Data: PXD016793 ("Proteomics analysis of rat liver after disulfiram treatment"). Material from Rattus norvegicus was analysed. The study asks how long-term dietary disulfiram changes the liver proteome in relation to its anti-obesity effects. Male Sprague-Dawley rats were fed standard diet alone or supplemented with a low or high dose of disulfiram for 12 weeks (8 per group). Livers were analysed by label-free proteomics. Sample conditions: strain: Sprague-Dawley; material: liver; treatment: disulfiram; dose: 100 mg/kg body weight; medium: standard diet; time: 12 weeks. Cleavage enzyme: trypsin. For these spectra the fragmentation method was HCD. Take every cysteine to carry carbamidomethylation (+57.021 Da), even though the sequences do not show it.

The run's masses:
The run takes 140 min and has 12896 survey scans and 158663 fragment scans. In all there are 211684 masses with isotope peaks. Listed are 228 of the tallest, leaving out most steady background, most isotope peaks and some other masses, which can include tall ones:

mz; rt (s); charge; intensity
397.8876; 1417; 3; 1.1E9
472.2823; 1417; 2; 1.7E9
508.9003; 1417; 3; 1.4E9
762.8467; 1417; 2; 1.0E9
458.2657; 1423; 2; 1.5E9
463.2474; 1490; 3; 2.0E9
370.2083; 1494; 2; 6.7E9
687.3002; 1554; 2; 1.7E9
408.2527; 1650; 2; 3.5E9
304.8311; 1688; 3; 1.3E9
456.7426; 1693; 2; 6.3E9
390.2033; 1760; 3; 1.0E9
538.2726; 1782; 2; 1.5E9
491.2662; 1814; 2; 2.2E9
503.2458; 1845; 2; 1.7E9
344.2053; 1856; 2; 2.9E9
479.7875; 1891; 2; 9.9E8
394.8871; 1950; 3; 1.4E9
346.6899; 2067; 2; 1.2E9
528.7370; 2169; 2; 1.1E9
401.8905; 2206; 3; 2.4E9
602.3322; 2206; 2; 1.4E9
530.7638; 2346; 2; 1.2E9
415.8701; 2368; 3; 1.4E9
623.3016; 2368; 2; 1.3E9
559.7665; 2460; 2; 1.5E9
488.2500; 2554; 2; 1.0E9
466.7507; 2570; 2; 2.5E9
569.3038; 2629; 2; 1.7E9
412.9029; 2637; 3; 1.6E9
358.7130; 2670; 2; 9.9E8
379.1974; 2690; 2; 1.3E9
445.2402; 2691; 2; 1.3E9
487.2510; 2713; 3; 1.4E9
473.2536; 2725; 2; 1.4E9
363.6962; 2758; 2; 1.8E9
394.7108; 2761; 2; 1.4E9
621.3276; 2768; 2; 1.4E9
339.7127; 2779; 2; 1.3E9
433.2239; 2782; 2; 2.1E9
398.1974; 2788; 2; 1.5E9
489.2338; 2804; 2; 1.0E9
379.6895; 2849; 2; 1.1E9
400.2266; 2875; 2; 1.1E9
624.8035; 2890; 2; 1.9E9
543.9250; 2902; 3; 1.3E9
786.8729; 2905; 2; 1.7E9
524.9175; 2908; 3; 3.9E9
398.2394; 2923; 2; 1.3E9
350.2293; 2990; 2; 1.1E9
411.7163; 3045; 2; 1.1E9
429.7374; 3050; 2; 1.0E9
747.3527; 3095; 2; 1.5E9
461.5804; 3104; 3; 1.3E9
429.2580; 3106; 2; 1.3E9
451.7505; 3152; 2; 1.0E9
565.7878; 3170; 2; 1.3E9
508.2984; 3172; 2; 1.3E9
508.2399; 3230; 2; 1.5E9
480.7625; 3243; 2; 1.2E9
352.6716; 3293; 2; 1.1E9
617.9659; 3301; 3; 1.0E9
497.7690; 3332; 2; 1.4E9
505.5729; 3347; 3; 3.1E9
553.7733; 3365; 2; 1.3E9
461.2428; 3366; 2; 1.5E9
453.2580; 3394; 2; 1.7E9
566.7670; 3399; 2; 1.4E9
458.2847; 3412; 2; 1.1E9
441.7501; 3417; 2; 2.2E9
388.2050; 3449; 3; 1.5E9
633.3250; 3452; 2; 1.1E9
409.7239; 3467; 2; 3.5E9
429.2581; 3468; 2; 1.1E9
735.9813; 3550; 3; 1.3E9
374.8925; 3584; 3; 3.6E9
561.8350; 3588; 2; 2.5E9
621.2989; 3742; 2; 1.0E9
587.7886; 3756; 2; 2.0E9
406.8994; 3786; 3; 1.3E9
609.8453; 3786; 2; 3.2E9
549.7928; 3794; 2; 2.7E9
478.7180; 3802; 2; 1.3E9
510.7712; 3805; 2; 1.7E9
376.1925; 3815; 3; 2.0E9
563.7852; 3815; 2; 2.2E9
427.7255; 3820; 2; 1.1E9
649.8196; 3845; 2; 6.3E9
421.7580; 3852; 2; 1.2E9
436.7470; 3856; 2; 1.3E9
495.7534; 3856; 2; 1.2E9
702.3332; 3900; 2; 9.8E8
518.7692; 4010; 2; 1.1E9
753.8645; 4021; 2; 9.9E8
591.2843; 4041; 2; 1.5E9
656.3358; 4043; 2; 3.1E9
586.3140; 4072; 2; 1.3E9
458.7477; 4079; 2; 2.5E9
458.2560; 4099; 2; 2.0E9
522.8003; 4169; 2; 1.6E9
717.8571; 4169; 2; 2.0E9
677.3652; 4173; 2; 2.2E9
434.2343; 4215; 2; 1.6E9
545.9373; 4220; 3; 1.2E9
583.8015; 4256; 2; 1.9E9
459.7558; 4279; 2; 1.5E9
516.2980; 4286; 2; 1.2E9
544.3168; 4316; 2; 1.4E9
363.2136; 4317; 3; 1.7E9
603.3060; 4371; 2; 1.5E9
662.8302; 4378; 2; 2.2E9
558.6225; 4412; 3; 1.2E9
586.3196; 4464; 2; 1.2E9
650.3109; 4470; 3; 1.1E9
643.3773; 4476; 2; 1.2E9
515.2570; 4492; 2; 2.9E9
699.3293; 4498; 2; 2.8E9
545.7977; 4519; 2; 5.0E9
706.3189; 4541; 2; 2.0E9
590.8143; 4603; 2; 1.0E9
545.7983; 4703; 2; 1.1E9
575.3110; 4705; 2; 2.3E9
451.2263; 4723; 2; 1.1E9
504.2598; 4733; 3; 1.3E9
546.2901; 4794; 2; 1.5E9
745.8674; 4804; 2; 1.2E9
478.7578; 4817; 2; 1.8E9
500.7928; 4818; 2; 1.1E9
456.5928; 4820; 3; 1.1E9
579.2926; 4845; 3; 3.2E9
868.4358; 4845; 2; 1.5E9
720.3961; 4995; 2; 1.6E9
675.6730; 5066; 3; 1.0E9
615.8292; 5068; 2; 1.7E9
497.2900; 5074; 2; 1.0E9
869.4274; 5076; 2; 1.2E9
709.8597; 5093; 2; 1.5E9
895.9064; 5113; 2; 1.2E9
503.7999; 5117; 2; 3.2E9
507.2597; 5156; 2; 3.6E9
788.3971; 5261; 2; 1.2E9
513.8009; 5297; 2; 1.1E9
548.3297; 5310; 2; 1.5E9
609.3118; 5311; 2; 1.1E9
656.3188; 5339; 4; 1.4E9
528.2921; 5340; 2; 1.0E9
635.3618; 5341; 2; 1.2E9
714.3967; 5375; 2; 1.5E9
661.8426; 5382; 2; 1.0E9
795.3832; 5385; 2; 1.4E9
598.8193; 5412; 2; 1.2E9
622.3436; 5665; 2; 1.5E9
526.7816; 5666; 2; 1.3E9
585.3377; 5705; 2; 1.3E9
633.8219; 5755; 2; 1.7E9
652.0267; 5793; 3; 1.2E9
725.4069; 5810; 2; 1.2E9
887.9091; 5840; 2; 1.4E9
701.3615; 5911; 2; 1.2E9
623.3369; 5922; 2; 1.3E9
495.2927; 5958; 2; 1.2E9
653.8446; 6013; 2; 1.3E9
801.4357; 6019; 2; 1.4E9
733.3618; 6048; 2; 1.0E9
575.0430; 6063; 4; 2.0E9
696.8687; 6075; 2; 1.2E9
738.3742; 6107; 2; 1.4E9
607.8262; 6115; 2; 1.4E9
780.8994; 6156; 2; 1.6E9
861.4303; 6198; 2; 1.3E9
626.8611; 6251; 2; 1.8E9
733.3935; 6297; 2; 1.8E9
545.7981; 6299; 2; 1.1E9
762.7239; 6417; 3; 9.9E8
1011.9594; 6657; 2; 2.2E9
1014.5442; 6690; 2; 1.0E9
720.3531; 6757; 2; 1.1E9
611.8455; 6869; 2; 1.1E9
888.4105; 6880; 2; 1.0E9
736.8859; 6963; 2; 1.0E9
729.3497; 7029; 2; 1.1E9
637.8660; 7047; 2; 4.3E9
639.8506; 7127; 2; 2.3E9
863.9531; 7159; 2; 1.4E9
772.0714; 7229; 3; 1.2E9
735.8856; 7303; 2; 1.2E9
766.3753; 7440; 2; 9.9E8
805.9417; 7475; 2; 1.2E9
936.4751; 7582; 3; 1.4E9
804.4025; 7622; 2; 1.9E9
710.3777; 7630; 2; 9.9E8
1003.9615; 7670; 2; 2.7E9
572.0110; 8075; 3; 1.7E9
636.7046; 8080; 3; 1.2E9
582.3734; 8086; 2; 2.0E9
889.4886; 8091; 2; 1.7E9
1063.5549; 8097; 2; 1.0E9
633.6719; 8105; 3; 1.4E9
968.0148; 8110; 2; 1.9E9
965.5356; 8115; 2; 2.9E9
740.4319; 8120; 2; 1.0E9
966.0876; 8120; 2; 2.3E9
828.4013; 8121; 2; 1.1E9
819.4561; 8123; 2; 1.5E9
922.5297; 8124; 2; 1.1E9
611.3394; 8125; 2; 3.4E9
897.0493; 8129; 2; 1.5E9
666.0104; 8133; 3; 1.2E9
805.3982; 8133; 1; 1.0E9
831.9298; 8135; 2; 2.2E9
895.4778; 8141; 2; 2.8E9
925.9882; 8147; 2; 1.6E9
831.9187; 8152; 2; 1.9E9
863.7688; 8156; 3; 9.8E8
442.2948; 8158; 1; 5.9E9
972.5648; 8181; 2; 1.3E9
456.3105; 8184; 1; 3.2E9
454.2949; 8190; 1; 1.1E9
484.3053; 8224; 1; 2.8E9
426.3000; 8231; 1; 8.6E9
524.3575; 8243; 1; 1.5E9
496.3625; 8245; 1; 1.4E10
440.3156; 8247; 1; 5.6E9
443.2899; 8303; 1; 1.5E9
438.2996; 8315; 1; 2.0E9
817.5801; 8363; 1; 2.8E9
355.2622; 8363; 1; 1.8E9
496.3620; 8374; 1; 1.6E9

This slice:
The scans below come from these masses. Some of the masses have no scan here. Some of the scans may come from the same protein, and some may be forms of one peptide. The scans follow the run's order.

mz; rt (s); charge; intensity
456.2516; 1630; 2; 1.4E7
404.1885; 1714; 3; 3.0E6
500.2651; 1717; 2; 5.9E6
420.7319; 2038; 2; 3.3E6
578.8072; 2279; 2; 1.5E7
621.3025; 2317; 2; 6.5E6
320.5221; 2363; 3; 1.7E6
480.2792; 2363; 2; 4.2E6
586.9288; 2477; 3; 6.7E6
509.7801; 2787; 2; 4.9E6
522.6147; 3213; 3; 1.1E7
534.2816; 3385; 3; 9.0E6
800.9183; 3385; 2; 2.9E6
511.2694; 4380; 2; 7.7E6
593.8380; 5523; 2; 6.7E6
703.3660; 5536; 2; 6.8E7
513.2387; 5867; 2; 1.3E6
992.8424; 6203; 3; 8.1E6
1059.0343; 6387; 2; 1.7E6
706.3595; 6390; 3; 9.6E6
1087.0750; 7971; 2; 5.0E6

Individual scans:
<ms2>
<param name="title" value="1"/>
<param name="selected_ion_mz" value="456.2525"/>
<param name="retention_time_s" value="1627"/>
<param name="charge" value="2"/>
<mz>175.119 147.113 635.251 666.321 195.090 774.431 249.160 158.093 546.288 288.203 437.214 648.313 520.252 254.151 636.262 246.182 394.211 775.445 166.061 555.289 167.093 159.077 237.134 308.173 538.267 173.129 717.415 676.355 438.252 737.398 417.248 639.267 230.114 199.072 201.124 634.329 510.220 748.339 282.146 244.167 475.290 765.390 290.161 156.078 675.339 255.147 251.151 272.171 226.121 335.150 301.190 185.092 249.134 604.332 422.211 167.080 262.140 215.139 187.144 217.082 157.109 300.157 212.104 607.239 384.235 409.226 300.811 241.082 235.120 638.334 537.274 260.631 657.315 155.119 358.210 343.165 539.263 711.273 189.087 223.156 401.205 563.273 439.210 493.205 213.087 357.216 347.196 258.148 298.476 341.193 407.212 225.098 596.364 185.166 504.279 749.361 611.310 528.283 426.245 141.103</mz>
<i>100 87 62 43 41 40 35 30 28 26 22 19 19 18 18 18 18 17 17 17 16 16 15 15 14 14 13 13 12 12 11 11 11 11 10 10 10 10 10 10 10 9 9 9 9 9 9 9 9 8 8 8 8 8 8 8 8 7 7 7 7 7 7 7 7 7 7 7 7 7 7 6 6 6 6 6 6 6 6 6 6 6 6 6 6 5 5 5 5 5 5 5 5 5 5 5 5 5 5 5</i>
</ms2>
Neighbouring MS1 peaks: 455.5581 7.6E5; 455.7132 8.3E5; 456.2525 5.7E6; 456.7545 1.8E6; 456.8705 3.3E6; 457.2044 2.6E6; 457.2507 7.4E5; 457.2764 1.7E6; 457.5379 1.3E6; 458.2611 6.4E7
Interpreted peaks: 147.11 = y1 +K; 246.18 = y2 +V; 475.29 = y4 +TQ; 604.33 = y5 +E; 717.42 = y6 +L; 774.43 = y7 +G; 195.09 = b2 +HG; 308.17 = b3 +L; 437.21 = b4 +E; 538.27 = b5 +T; 666.32 = b6 +Q; 765.39 = b7 +V; 357.22 = y3-NH3; 290.16 = b3-H2O; 520.25 = b5-H2O; 260.63 = b5-H2O++; 648.31 = b6-H2O; 167.09 = a2; 737.40 = a7; 282.15 = internal GLE-H2O; 300.16 = internal GLE; 401.21 = internal GLET
Putative peptide: HGLETQVK
How sure: 0.99
Could also be: none found

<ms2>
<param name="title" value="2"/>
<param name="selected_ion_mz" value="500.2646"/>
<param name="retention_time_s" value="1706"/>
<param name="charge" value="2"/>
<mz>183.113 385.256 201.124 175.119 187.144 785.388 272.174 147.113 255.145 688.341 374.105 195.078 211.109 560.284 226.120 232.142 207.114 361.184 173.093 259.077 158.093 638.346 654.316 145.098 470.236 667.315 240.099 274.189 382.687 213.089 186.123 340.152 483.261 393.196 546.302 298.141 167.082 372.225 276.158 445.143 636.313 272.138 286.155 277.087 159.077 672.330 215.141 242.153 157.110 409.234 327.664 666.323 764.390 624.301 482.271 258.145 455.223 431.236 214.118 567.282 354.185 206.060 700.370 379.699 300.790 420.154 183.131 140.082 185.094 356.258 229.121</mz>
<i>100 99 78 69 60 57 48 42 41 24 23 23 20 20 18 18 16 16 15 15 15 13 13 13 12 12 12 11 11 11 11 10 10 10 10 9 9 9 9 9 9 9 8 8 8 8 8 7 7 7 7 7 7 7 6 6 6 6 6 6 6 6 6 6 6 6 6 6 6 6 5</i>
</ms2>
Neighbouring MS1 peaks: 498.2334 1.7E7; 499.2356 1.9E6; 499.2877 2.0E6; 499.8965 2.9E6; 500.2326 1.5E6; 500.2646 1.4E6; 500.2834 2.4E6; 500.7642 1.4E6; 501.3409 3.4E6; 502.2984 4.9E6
Interpreted peaks: 175.12 = y1 +R; 431.24 = y3 +QQ; 560.28 = y4 +E; 688.34 = y5 +Q; 785.39 = y6 +P; 393.20 = y6++; 215.14 = b2 +TL; 157.11 = y1-H2O; 158.09 = y1-NH3; 286.16 = y2-NH3; 187.14 = a2
Putative peptide: TLPQEQQR
How sure: 0.95
Could also be: none found

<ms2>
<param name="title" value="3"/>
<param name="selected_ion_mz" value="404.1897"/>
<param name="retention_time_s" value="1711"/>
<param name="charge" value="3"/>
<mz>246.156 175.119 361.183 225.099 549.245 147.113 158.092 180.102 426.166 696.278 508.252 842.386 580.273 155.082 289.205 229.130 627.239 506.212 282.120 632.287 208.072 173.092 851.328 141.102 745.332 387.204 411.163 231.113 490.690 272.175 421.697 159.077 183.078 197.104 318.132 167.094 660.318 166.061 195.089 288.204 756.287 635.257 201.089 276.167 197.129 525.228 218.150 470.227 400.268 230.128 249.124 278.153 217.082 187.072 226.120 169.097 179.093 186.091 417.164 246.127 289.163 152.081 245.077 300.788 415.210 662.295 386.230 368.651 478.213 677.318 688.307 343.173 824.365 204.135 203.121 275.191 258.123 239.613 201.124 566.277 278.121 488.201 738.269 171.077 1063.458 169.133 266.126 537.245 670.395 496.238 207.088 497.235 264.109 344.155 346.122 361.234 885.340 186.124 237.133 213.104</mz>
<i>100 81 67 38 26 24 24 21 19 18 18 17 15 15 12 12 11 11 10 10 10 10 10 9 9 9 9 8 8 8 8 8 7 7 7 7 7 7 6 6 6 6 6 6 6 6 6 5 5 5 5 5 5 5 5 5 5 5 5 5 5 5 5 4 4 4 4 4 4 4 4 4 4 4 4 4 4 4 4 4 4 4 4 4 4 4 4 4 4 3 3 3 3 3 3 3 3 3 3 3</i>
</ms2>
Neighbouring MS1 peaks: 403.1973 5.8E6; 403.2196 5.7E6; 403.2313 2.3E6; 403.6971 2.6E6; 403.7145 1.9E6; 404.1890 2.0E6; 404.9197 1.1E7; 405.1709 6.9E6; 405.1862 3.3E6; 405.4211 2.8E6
Interpreted peaks: 147.11 = y1 +K; 278.15 = y2 +M; 415.21 = y3 +H; 688.31 = y6 +SAD; 745.33 = y7 +G; 842.39 = y8 +P; 421.70 = y8++; 470.23 = y9++ +P; 201.09 = b2 +EA; 824.37 = y8-H2O; 497.24 = y10-NH3++; 183.08 = b2-H2O; 173.09 = a2
Putative peptide: EAAPPGSADHMK
How sure: 0.90
Could also be: none found

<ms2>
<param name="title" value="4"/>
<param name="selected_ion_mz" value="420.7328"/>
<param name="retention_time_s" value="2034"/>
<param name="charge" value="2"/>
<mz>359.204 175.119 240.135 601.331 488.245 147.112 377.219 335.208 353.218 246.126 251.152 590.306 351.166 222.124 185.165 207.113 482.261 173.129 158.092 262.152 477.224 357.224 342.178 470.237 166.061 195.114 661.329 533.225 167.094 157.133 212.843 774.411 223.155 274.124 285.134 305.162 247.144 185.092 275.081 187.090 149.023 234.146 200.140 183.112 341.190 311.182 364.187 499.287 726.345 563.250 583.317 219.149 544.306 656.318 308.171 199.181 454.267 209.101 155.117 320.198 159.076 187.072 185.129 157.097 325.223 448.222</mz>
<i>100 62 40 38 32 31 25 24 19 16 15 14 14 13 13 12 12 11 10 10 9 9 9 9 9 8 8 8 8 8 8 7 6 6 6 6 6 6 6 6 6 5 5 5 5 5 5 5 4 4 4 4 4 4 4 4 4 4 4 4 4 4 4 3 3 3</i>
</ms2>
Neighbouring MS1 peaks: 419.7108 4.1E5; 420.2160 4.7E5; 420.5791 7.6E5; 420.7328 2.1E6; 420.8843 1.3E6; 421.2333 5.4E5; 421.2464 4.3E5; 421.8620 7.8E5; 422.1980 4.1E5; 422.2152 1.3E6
Interpreted peaks: 175.12 = y1 +R; 262.15 = y2 +S; 359.20 = y3 +P; 488.25 = y4 +E; 601.33 = y5 +L; 240.14 = b2 +(pyro)-QK; 353.22 = b3 +L; 482.26 = b4 +E; 158.09 = y1-NH3; 341.19 = y3-H2O; 342.18 = y3-NH3; 470.24 = y4-H2O; 583.32 = y5-H2O; 222.12 = b2-H2O; 335.21 = b3-H2O; 325.22 = a3; 454.27 = a4; 157.10 = internal PS-CO; 185.09 = internal PS
Putative peptide: (pyro)-QKLEPSR
How sure: 0.99
Could also be: none found

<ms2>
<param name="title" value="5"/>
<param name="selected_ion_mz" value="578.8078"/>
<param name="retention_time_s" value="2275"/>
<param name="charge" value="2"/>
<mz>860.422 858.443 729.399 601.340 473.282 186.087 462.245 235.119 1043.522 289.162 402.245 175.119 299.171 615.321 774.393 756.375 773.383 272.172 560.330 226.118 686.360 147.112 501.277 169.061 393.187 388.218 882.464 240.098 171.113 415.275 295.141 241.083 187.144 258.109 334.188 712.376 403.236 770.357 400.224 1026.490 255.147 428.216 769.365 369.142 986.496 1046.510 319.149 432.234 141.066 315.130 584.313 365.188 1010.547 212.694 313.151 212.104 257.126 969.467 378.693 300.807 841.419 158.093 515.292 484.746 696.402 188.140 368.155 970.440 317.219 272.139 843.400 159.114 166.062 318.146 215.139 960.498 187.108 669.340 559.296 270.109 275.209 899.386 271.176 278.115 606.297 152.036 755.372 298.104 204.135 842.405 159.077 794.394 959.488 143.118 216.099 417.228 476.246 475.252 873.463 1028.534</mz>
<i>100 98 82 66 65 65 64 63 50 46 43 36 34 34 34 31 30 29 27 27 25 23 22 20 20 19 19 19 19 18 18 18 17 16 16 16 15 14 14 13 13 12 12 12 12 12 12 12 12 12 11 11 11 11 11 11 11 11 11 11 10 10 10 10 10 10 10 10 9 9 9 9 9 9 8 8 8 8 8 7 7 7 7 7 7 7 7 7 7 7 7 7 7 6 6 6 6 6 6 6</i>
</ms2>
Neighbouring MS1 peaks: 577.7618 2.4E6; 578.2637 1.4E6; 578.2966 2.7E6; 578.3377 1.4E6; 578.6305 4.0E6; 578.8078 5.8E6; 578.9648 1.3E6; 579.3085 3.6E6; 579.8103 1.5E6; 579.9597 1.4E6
Interpreted peaks: 175.12 = y1 +R; 289.16 = y2 +N; 402.25 = y3 +L; 473.28 = y4 +A; 601.34 = y5 +Q; 729.40 = y6 +Q; 858.44 = y7 +E; 986.50 = y8 +Q; 1043.52 = y9 +G; 171.11 = b2 +LG; 299.17 = b3 +Q; 428.22 = b4 +E; 755.37 = b7 +QQA; 158.09 = y1-NH3; 272.14 = y2-NH3; 584.31 = y5-NH3; 712.38 = y6-NH3; 841.42 = y7-NH3; 969.47 = y8-NH3; 484.75 = y8-H2O++; 1026.49 = y9-NH3; 143.12 = a2; 271.18 = a3; 315.13 = internal GQE
Putative peptide: LGQEQQALNR
How sure: 0.99
Could also be: none found

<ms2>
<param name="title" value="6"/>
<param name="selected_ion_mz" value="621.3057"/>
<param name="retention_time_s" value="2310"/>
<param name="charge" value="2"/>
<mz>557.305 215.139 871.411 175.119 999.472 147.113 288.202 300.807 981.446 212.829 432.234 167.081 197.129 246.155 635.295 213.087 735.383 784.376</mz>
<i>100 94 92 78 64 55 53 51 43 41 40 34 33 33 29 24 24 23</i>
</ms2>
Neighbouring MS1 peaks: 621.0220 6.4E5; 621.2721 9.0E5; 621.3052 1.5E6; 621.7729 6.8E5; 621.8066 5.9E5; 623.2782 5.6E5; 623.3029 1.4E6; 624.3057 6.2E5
Interpreted peaks: 175.12 = y1 +R; 246.16 = y2 +A; 432.23 = y3 +W; 784.38 = y6 +TNH; 871.41 = y7 +S; 999.47 = y8 +Q; 215.14 = a2
Putative peptide: ELQSTNHWAR
How sure: 0.99
Could also be: none found

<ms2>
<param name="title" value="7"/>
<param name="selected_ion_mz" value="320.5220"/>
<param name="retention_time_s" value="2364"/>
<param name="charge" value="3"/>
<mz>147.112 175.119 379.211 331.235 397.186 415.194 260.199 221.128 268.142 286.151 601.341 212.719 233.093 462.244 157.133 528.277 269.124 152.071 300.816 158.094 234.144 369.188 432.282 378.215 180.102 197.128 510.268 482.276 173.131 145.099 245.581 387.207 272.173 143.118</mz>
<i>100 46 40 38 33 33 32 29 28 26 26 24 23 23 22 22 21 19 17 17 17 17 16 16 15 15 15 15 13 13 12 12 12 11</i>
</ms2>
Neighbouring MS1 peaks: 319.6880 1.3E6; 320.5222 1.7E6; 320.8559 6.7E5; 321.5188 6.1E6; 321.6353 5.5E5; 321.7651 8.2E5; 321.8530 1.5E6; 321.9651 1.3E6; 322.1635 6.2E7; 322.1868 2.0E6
Interpreted peaks: 147.11 = y1 +K; 260.20 = y2 +L; 331.24 = y3 +A; 432.28 = y4 +T; 286.15 = b2 +ER; 415.19 = b3 +E; 528.28 = b4 +L; 268.14 = b2-H2O; 269.12 = b2-NH3; 397.19 = b3-H2O; 510.27 = b4-H2O
Putative peptide: ERELTALK
How sure: 0.99
Could also be: none found

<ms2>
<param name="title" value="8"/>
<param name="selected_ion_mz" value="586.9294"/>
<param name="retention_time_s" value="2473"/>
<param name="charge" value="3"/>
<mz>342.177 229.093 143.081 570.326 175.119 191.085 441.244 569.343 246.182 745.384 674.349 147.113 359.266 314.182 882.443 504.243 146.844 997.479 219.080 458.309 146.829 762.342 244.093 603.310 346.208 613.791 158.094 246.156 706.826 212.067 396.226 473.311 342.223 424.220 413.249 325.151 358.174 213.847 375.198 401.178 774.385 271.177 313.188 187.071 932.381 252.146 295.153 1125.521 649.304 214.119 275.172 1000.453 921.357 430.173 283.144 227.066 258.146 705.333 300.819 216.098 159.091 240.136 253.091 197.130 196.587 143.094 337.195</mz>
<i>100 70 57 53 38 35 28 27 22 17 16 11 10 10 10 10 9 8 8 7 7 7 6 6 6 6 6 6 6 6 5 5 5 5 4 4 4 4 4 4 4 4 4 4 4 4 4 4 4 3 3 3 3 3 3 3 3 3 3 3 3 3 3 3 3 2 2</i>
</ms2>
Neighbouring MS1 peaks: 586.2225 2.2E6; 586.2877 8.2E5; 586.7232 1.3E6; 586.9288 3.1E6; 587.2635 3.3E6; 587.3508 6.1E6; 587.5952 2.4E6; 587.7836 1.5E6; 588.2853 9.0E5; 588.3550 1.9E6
Interpreted peaks: 175.12 = y1 +R; 375.20 = y3 +AE; 504.24 = y4 +E; 603.31 = y5 +V; 674.35 = y6 +A; 745.38 = y7 +A; 882.44 = y8 +H; 997.48 = y9 +D; 1125.52 = y10 +Q; 613.79 = y11++ +T; 649.30 = y12++ +A; 706.83 = y13++ +D; 219.08 = b2 +SM; 158.09 = y1-NH3; 358.17 = y3-NH3; 762.34 = y14-NH3++; 191.09 = a2
Putative peptide: SMQDATQDHAAVEAER
How sure: 0.99
Could also be: none found

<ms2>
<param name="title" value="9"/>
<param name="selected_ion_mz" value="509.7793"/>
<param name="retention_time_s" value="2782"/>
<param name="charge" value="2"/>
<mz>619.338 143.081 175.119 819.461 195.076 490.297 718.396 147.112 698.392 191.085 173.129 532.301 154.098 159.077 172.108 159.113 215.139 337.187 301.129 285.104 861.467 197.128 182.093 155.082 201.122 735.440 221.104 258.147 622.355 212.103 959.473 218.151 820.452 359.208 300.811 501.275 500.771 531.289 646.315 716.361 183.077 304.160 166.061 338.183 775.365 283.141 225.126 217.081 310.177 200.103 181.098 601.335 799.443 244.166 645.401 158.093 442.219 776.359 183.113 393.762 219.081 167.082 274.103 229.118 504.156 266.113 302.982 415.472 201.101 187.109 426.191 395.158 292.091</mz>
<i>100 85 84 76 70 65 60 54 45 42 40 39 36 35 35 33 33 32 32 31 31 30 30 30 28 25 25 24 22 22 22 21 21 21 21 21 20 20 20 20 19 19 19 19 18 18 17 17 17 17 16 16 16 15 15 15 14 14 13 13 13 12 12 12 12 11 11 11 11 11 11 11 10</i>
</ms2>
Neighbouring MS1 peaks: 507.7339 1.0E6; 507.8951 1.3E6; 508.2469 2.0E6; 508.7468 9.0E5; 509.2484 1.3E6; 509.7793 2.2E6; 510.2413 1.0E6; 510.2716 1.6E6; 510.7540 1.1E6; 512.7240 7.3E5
Interpreted peaks: 175.12 = y1 +R; 490.30 = y4 +TTL; 619.34 = y5 +E; 310.18 = y5++; 718.40 = y6 +V; 819.46 = y7 +T; 200.10 = b2 +QA; 158.09 = y1-NH3; 601.34 = y5-H2O; 182.09 = b2-H2O; 183.08 = b2-NH3; 283.14 = b3-H2O; 172.11 = a2; 500.77 = p-H2O++; 501.28 = p-NH3++
Putative peptide: QATVETTLR
How sure: 0.98
Could also be: none found

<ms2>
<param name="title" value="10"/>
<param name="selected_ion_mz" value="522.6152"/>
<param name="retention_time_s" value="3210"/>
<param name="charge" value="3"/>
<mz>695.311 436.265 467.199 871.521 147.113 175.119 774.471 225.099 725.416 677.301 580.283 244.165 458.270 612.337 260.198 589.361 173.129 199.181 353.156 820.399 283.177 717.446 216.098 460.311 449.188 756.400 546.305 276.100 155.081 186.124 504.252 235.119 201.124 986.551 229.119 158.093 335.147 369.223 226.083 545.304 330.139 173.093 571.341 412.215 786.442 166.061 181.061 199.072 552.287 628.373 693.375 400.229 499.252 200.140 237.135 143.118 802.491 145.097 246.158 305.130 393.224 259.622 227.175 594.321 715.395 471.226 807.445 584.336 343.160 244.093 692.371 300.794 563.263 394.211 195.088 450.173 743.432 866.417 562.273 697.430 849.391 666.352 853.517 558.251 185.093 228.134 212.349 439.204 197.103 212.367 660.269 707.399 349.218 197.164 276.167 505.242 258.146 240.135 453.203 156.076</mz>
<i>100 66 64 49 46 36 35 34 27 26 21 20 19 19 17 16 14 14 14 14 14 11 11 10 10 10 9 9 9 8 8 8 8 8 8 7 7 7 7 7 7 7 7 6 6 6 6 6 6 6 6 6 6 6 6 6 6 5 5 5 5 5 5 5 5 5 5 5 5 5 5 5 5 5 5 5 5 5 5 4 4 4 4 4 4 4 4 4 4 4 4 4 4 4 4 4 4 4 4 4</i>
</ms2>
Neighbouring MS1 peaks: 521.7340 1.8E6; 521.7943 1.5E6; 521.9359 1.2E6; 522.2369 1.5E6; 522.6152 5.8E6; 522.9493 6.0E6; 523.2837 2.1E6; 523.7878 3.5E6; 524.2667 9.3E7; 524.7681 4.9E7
Interpreted peaks: 147.11 = y1 +K; 260.20 = y2 +L; 460.31 = y4 +SL; 589.36 = y5 +E; 717.45 = y6 +K; 774.47 = y7 +G; 871.52 = y8 +P; 436.27 = y8++; 986.55 = y9 +D; 225.10 = b2 +HS; 353.16 = b3 +Q; 467.20 = b4 +N; 580.28 = b5 +L; 695.31 = b6 +D; 849.39 = b8 +PG; 571.34 = y5-H2O; 853.52 = y8-H2O; 335.15 = b3-H2O; 449.19 = b4-H2O; 450.17 = b4-NH3; 562.27 = b5-H2O; 563.26 = b5-NH3; 677.30 = b6-H2O; 197.10 = a2; 439.20 = a4; 552.29 = a5; 155.08 = internal PG; 173.13 = internal SL-CO; 186.12 = internal GK; 199.18 = internal LL-CO; 200.14 = internal NL-CO; 201.12 = internal SL; 216.10 = internal SQ; 227.18 = internal LL; 228.13 = internal NL; 229.12 = internal LD; 240.14 = internal KE-H2O; 258.15 = internal KE; 283.18 = internal PGK; 330.14 = internal SQN; 343.16 = internal NLD; 412.22 = internal PGKE; 499.25 = internal PGKES; 612.34 = internal PGKESL
Putative peptide: HSQNLDPGKESLLK
How sure: 0.99
Could also be: none found

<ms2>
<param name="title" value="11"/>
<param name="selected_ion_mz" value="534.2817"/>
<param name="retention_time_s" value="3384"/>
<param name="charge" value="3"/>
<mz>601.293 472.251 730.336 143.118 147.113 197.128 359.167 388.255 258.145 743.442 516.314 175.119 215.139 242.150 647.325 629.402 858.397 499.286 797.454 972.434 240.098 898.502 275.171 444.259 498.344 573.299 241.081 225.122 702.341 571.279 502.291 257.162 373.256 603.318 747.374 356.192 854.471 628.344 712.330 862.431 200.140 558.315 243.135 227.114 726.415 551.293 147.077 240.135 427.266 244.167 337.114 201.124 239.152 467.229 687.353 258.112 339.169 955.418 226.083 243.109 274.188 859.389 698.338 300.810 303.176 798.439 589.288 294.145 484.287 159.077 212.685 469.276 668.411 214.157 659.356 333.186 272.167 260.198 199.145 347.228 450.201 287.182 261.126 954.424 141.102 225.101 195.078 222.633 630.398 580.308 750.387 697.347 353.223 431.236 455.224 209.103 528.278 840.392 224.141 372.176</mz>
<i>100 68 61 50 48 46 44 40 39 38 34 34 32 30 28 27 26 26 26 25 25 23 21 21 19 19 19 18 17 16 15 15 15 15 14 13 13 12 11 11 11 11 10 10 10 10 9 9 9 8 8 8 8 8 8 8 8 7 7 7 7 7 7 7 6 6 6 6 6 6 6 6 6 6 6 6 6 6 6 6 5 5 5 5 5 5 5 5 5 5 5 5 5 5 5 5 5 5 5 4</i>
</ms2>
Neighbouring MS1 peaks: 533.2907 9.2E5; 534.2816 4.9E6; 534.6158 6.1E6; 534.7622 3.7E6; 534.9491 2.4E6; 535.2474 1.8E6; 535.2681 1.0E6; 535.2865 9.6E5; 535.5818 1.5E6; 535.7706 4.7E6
Interpreted peaks: 147.11 = y1 +K; 275.17 = y2 +Q; 388.26 = y3 +L; 516.31 = y4 +Q; 629.40 = y5 +L; 743.44 = y6 +N; 359.17 = b3 +SRD; 472.25 = b4 +L; 601.29 = b5 +E; 730.34 = b6 +E; 858.40 = b7 +Q; 972.43 = b8 +N; 257.16 = y2-H2O; 258.15 = y2-NH3; 499.29 = y4-NH3; 726.42 = y6-NH3; 854.47 = y7-NH3; 227.11 = b2-NH3; 455.22 = b4-NH3; 712.33 = b6-H2O; 954.42 = b8-H2O; 955.42 = b8-NH3; 444.26 = a4; 573.30 = a5; 702.34 = a6; 528.28 = p-H2O+++; 214.16 = internal LQ-CO; 215.14 = internal LE-CO; 225.12 = internal LE-H2O; 242.15 = internal LQ; 243.11 = internal QN; 243.14 = internal LE; 356.19 = internal QNL; 372.18 = internal LEE; 469.28 = internal NLQL
Putative peptide: SRDLEEQNLQLQK
How sure: 0.99
Could also be: none found

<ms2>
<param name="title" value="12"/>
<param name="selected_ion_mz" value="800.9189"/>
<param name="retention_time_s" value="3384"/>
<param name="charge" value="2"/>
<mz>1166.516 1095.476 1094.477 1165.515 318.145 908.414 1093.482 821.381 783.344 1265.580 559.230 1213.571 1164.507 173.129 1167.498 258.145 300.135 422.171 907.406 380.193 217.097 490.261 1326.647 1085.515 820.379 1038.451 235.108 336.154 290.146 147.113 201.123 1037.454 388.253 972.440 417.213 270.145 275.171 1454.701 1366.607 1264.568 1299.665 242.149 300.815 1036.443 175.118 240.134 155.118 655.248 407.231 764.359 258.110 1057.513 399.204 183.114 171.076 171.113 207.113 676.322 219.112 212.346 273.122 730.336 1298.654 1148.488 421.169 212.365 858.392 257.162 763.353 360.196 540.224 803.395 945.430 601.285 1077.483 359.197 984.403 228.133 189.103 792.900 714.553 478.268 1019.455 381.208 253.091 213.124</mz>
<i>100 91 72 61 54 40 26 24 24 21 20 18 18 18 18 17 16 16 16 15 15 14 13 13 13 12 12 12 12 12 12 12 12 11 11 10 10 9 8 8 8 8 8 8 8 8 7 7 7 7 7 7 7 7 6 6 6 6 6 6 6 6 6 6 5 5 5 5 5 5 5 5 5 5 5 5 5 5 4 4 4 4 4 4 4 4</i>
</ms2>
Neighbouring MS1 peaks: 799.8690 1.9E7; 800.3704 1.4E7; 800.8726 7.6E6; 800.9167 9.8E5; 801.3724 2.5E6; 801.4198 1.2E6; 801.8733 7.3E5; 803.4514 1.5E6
Same neutral mass as scan 11, in a different charge state and at about the same time. Recurring here: scan 11's b5, b6, b7, b8, y1, y2 and y3.
Interpreted peaks: 147.11 = y1 +K; 275.17 = y2 +Q; 388.25 = y3 +L; 601.29 = b5; 730.34 = b6 +E; 858.39 = b7 +Q; 972.44 = b8 +N; 1085.52 = b9 +L; 1213.57 = b10 +Q; 1326.65 = b11 +L; 1454.70 = b12 +Q; 258.15 = y2-NH3; 1298.65 = a11; 1299.67 = a11 isotope
Putative peptide: SRDLEEQNLQLQK
How sure: 0.90
Could also be: none found

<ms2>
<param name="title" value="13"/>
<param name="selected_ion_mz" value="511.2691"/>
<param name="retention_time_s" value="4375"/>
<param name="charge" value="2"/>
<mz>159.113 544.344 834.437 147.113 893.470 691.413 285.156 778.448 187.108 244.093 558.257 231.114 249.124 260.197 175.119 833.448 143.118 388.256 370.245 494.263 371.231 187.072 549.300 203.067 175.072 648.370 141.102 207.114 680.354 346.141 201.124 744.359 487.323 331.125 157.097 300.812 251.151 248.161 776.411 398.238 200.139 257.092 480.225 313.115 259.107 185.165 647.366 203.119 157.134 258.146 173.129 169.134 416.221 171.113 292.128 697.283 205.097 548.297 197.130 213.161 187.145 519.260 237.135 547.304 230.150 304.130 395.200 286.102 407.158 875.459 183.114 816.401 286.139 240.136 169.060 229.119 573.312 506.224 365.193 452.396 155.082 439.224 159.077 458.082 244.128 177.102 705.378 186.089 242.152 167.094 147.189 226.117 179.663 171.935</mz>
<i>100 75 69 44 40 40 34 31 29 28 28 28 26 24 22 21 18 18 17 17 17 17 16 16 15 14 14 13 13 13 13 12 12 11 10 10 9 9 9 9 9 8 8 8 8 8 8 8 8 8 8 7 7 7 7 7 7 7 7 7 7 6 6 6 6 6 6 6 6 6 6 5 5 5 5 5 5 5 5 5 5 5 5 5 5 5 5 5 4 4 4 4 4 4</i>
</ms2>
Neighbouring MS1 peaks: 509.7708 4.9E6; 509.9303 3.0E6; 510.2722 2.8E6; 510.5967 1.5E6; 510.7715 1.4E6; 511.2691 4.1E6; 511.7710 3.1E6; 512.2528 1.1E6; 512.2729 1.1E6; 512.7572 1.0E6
Interpreted peaks: 147.11 = y1 +K; 260.20 = y2 +I; 388.26 = y3 +Q; 487.32 = y4 +V; 544.34 = y5 +G; 691.41 = y6 +F; 778.45 = y7 +S; 893.47 = y8 +D; 244.09 = b3 +GAD; 331.13 = b4 +S; 370.25 = y3-H2O; 371.23 = y3-NH3; 875.46 = y8-H2O; 313.12 = b4-H2O; 285.16 = internal GVQ; 292.13 = internal SFG; 398.24 = internal GVQI; 407.16 = internal DSFG
Putative peptide: GADSFGVQIK
How sure: 0.99
Could also be: none found

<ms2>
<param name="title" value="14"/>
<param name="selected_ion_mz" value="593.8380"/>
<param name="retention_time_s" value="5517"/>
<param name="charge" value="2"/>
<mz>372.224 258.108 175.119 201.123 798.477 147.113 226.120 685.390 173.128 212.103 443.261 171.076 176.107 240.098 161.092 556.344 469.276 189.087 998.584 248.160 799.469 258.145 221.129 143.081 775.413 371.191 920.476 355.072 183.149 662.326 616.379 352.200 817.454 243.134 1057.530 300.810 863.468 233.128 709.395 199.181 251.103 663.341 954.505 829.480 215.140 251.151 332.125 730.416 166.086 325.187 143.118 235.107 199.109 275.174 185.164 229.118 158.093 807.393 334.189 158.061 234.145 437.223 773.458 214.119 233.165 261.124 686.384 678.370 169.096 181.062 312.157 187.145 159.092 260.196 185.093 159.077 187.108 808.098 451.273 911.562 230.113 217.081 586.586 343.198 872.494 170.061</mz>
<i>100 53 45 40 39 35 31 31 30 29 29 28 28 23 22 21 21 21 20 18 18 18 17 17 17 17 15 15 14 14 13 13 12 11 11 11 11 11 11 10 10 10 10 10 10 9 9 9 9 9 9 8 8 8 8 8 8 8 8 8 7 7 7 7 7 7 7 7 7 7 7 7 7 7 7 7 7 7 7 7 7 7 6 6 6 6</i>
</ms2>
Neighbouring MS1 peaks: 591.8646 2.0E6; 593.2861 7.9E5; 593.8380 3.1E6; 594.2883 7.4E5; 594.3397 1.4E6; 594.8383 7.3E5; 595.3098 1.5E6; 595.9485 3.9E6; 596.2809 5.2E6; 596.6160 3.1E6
Interpreted peaks: 147.11 = y1 +K; 275.17 = y2 +Q; 372.22 = y3 +P; 443.26 = y4 +A; 556.34 = y5 +L; 685.39 = y6 +E; 343.20 = y6++; 798.48 = y7 +L; 911.56 = y8 +L; 998.58 = y9 +S; 189.09 = b2 +ST; 258.15 = y2-NH3; 334.19 = y6-H2O++; 171.08 = b2-H2O; 258.11 = b3-H2O; 371.19 = b4-H2O; 161.09 = a2
Putative peptide: STSLLELAPQK
How sure: 0.99
Could also be: none found

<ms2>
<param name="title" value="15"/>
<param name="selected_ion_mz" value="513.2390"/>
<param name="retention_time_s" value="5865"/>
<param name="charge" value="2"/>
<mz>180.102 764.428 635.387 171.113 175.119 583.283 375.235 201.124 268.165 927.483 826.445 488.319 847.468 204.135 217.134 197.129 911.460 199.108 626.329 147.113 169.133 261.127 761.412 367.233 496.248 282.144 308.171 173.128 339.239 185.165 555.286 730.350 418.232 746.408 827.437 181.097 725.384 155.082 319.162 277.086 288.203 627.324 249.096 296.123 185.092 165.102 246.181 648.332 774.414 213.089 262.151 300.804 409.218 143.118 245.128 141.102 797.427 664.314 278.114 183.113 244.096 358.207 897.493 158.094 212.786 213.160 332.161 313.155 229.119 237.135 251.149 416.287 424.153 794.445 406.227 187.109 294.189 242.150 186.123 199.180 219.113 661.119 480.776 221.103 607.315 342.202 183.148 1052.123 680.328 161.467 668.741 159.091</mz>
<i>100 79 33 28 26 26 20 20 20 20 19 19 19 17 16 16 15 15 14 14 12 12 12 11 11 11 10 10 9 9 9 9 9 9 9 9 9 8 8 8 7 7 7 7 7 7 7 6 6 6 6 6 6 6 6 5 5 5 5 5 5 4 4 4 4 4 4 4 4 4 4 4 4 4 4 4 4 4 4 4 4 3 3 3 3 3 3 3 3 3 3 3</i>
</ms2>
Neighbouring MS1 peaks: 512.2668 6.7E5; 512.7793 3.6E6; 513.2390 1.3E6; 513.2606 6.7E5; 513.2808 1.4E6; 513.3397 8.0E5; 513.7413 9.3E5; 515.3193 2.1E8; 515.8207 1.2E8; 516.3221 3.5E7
Interpreted peaks: 175.12 = y1 +R; 262.15 = y2 +S; 409.22 = y3 +F; 496.25 = y4 +S; 583.28 = y5 +S; 730.35 = y6 +F; 296.12 = b3 +(pyro)-QSP; 158.09 = y1-NH3; 278.11 = b3-H2O
Putative peptide: (pyro)-QSPFSSFSR
How sure: 0.90
Could also be: none found
Probable second peptide in the scan: IM(ox)EFLSLR [z=2] - 261.13 = b2; 288.20 = y2; 375.24 = y3; 488.32 = y4; 635.39 = y5; 764.43 = y6; 911.46 = y7

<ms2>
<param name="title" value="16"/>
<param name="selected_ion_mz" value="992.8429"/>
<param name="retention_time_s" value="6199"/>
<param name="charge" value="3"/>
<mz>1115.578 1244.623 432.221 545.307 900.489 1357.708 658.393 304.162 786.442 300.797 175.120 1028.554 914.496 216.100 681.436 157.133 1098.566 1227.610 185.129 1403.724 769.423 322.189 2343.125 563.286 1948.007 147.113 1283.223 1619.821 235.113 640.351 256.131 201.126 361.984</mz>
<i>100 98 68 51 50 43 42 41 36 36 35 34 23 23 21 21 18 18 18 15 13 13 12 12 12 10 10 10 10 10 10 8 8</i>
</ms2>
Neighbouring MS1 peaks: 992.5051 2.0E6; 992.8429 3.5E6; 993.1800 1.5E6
Interpreted peaks: 175.12 = y1 +R; 304.16 = y2 +E; 432.22 = y3 +Q; 545.31 = y4 +L; 658.39 = y5 +L; 786.44 = y6 +Q; 900.49 = y7 +N; 1028.55 = y8 +Q; 1115.58 = y9 +S; 1244.62 = y10 +E; 1357.71 = y11 +L; 185.13 = b2 +LA; 914.50 = b9; 1098.57 = b11 +PS; 1403.72 = b14 +ASF; 769.42 = y6-NH3; 1227.61 = y10-NH3; 157.13 = a2; 216.10 = internal SQ; 256.13 = internal PSA
Putative peptide: LASSEGLQKPSASFSQLESQNQLLQER isolated at M+1
How sure: 0.99
Could also be: none found

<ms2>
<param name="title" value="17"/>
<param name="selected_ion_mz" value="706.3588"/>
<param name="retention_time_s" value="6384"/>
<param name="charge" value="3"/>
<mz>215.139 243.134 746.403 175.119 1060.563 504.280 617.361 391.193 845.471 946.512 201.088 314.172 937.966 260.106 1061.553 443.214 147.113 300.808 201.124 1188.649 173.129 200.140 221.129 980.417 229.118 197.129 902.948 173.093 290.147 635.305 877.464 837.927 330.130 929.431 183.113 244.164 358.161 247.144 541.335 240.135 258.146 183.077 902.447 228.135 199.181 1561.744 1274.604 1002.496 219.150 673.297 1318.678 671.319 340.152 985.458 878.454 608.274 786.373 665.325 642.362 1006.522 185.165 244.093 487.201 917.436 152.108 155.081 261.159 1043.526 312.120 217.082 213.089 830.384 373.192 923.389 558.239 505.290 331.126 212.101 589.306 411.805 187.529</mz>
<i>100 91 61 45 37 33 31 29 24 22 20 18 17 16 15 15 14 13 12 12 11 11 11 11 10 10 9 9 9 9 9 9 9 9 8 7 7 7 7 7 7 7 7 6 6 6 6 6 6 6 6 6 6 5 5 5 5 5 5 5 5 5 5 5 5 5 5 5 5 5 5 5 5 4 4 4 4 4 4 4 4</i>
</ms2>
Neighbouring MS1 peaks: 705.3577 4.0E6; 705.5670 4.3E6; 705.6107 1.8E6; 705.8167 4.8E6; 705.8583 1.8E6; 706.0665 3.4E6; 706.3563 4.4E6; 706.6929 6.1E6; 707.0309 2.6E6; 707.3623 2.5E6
Interpreted peaks: 175.12 = y1 +R; 290.15 = y2 +D; 391.19 = y3 +T; 504.28 = y4 +L; 617.36 = y5 +L; 746.40 = y6 +E; 845.47 = y7 +V; 946.51 = y8 +T; 1060.56 = y9 +N; 1188.65 = y10 +K; 1561.74 = y13 +DEE; 837.93 = y14++ +L; 902.45 = y15++ +E; 937.97 = y16++ +A; 1002.50 = y17++ +E; 243.13 = b2 +LE; 314.17 = b3 +A; 443.21 = b4 +E; 671.32 = b6 +LD; 1043.53 = y9-NH3; 215.14 = a2; 173.09 = internal EA-CO; 173.13 = internal TV-CO; 183.08 = internal EA-H2O; 183.11 = internal TV-H2O; 201.09 = internal EA; 201.12 = internal TV; 217.08 = internal TD; 229.12 = internal LD; 240.14 = internal EK-H2O; 258.15 = internal EK; 312.12 = internal EAE-H2O; 330.13 = internal EAE; 340.15 = internal ELD-H2O; 358.16 = internal ELD; 487.20 = internal ELDE; 902.95 = y15++ isotope
Putative peptide: LEAELDEEKNTVELLTDR
How sure: 0.99
Could also be: none found

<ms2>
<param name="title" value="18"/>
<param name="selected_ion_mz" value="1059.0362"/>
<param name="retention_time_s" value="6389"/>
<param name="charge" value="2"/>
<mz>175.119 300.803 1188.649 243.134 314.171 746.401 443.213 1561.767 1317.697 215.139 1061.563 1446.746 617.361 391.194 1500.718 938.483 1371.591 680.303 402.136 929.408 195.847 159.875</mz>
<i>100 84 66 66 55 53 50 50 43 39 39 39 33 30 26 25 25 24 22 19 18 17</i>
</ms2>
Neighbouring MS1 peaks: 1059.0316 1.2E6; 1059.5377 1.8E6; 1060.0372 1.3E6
The same neutral mass as scan 17, in a different charge state and at about the same time. The peaks in common include scan 17's b3, b4, y1, y3, y5, y6, y10 and y13.
Interpreted peaks: 175.12 = y1 +R; 391.19 = y3 +TD; 617.36 = y5 +LL; 746.40 = y6 +E; 1188.65 = y10; 1317.70 = y11 +E; 1446.75 = y12 +E; 1561.77 = y13 +D; 243.13 = b2 +LE; 314.17 = b3 +A; 443.21 = b4 +E; 929.41 = b8; 1500.72 = b13; 215.14 = a2
Putative peptide: LEAELDEEKNTVELLTDR
How sure: 0.99
Could also be: none found

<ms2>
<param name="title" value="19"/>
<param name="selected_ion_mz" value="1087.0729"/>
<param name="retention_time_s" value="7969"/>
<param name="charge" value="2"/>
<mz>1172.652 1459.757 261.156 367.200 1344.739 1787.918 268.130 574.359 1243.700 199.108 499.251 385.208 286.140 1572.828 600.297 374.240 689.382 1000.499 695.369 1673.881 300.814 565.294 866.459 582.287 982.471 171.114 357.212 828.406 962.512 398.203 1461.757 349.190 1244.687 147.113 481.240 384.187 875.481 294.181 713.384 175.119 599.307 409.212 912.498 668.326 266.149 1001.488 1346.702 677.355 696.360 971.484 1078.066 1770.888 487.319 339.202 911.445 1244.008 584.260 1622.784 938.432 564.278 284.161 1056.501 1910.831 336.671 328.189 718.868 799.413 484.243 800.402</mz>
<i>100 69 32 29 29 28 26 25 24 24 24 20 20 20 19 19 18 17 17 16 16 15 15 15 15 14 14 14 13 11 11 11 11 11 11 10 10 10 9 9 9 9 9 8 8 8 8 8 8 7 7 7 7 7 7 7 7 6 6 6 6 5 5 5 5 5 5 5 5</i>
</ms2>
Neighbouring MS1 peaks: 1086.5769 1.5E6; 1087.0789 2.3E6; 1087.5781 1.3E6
Interpreted peaks: 147.11 = y1 +K; 261.16 = y2 +N; 374.24 = y3 +I; 487.32 = y4 +L; 574.36 = y5 +S; 689.38 = y6 +D; 875.48 = y8 +SV; 962.51 = y9 +S; 1172.65 = y11 +PL; 1243.70 = y12 +A; 1344.74 = y13 +T; 1459.76 = y14 +D; 1572.83 = y15 +I; 1673.88 = y16 +T; 1787.92 = y17 +N; 199.11 = b2 +TP; 286.14 = b3 +S; 385.21 = b4 +V; 499.25 = b5 +N; 600.30 = b6 +T; 713.38 = b7 +I; 828.41 = b8 +D; 1000.50 = b10 +TA; 357.21 = y3-NH3; 1770.89 = y17-NH3; 268.13 = b3-H2O; 367.20 = b4-H2O; 481.24 = b5-H2O; 582.29 = b6-H2O; 695.37 = b7-H2O; 696.36 = b7-NH3; 911.45 = b9-H2O; 982.47 = b10-H2O; 171.11 = a2; 1078.07 = p-NH3++; 266.15 = internal PSV-H2O; 284.16 = internal PSV; 398.20 = internal PSVN; 599.31 = internal PLSSVD
Putative peptide: TPSVNTIDTAPLSSVDSLINK isolated at M+1
How sure: 0.99
Could also be: none found

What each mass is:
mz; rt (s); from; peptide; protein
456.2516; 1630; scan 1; HGLETQVK; Cgn
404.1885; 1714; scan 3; EAAPPGSADHMK; Cgn
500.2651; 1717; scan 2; TLPQEQQR; Cgn
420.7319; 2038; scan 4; (pyro)-QKLEPSR; Cgn
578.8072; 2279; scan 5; LGQEQQALNR; Cgn
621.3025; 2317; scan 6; ELQSTNHWAR; Cgn
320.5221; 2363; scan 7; ERELTALK; Cgn
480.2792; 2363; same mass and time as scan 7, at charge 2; ERELTALK; Cgn
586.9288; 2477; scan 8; SMQDATQDHAAVEAER; Cgn
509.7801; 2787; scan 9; QATVETTLR; Cgn
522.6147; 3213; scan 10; HSQNLDPGKESLLK; Cgn
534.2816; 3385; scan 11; SRDLEEQNLQLQK; Cgn
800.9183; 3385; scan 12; SRDLEEQNLQLQK; Cgn
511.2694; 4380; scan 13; GADSFGVQIK; Cgn
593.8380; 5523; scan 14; STSLLELAPQK; Cgn
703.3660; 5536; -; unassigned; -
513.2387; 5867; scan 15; (pyro)-QSPFSSFSR; Cgn
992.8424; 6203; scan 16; LASSEGLQKPSASFSQLESQNQLLQER isolated at M+1; Cgn
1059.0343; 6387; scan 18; LEAELDEEKNTVELLTDR; Cgn
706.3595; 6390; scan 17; LEAELDEEKNTVELLTDR; Cgn
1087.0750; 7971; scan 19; TPSVNTIDTAPLSSVDSLINK isolated at M+1; Cgn

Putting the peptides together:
- Scans 1, 2, 3, 4, 5, 6, 7, 8, 9, 10, 11, 12, 13, 14, 15, 16, 17, 18 and 19: 17 peptides of Cingulin (Cgn, A0ABK0LBY8). These scans cover residues 69-78, 148-179, 198-205, 224-233, 251-259, 298-309, 393-399, 449-456, 464-477, 504-511, 542-557, 686-698, 728-736, 822-831, 984-1001 and 1044-1070 of its 1213 residues.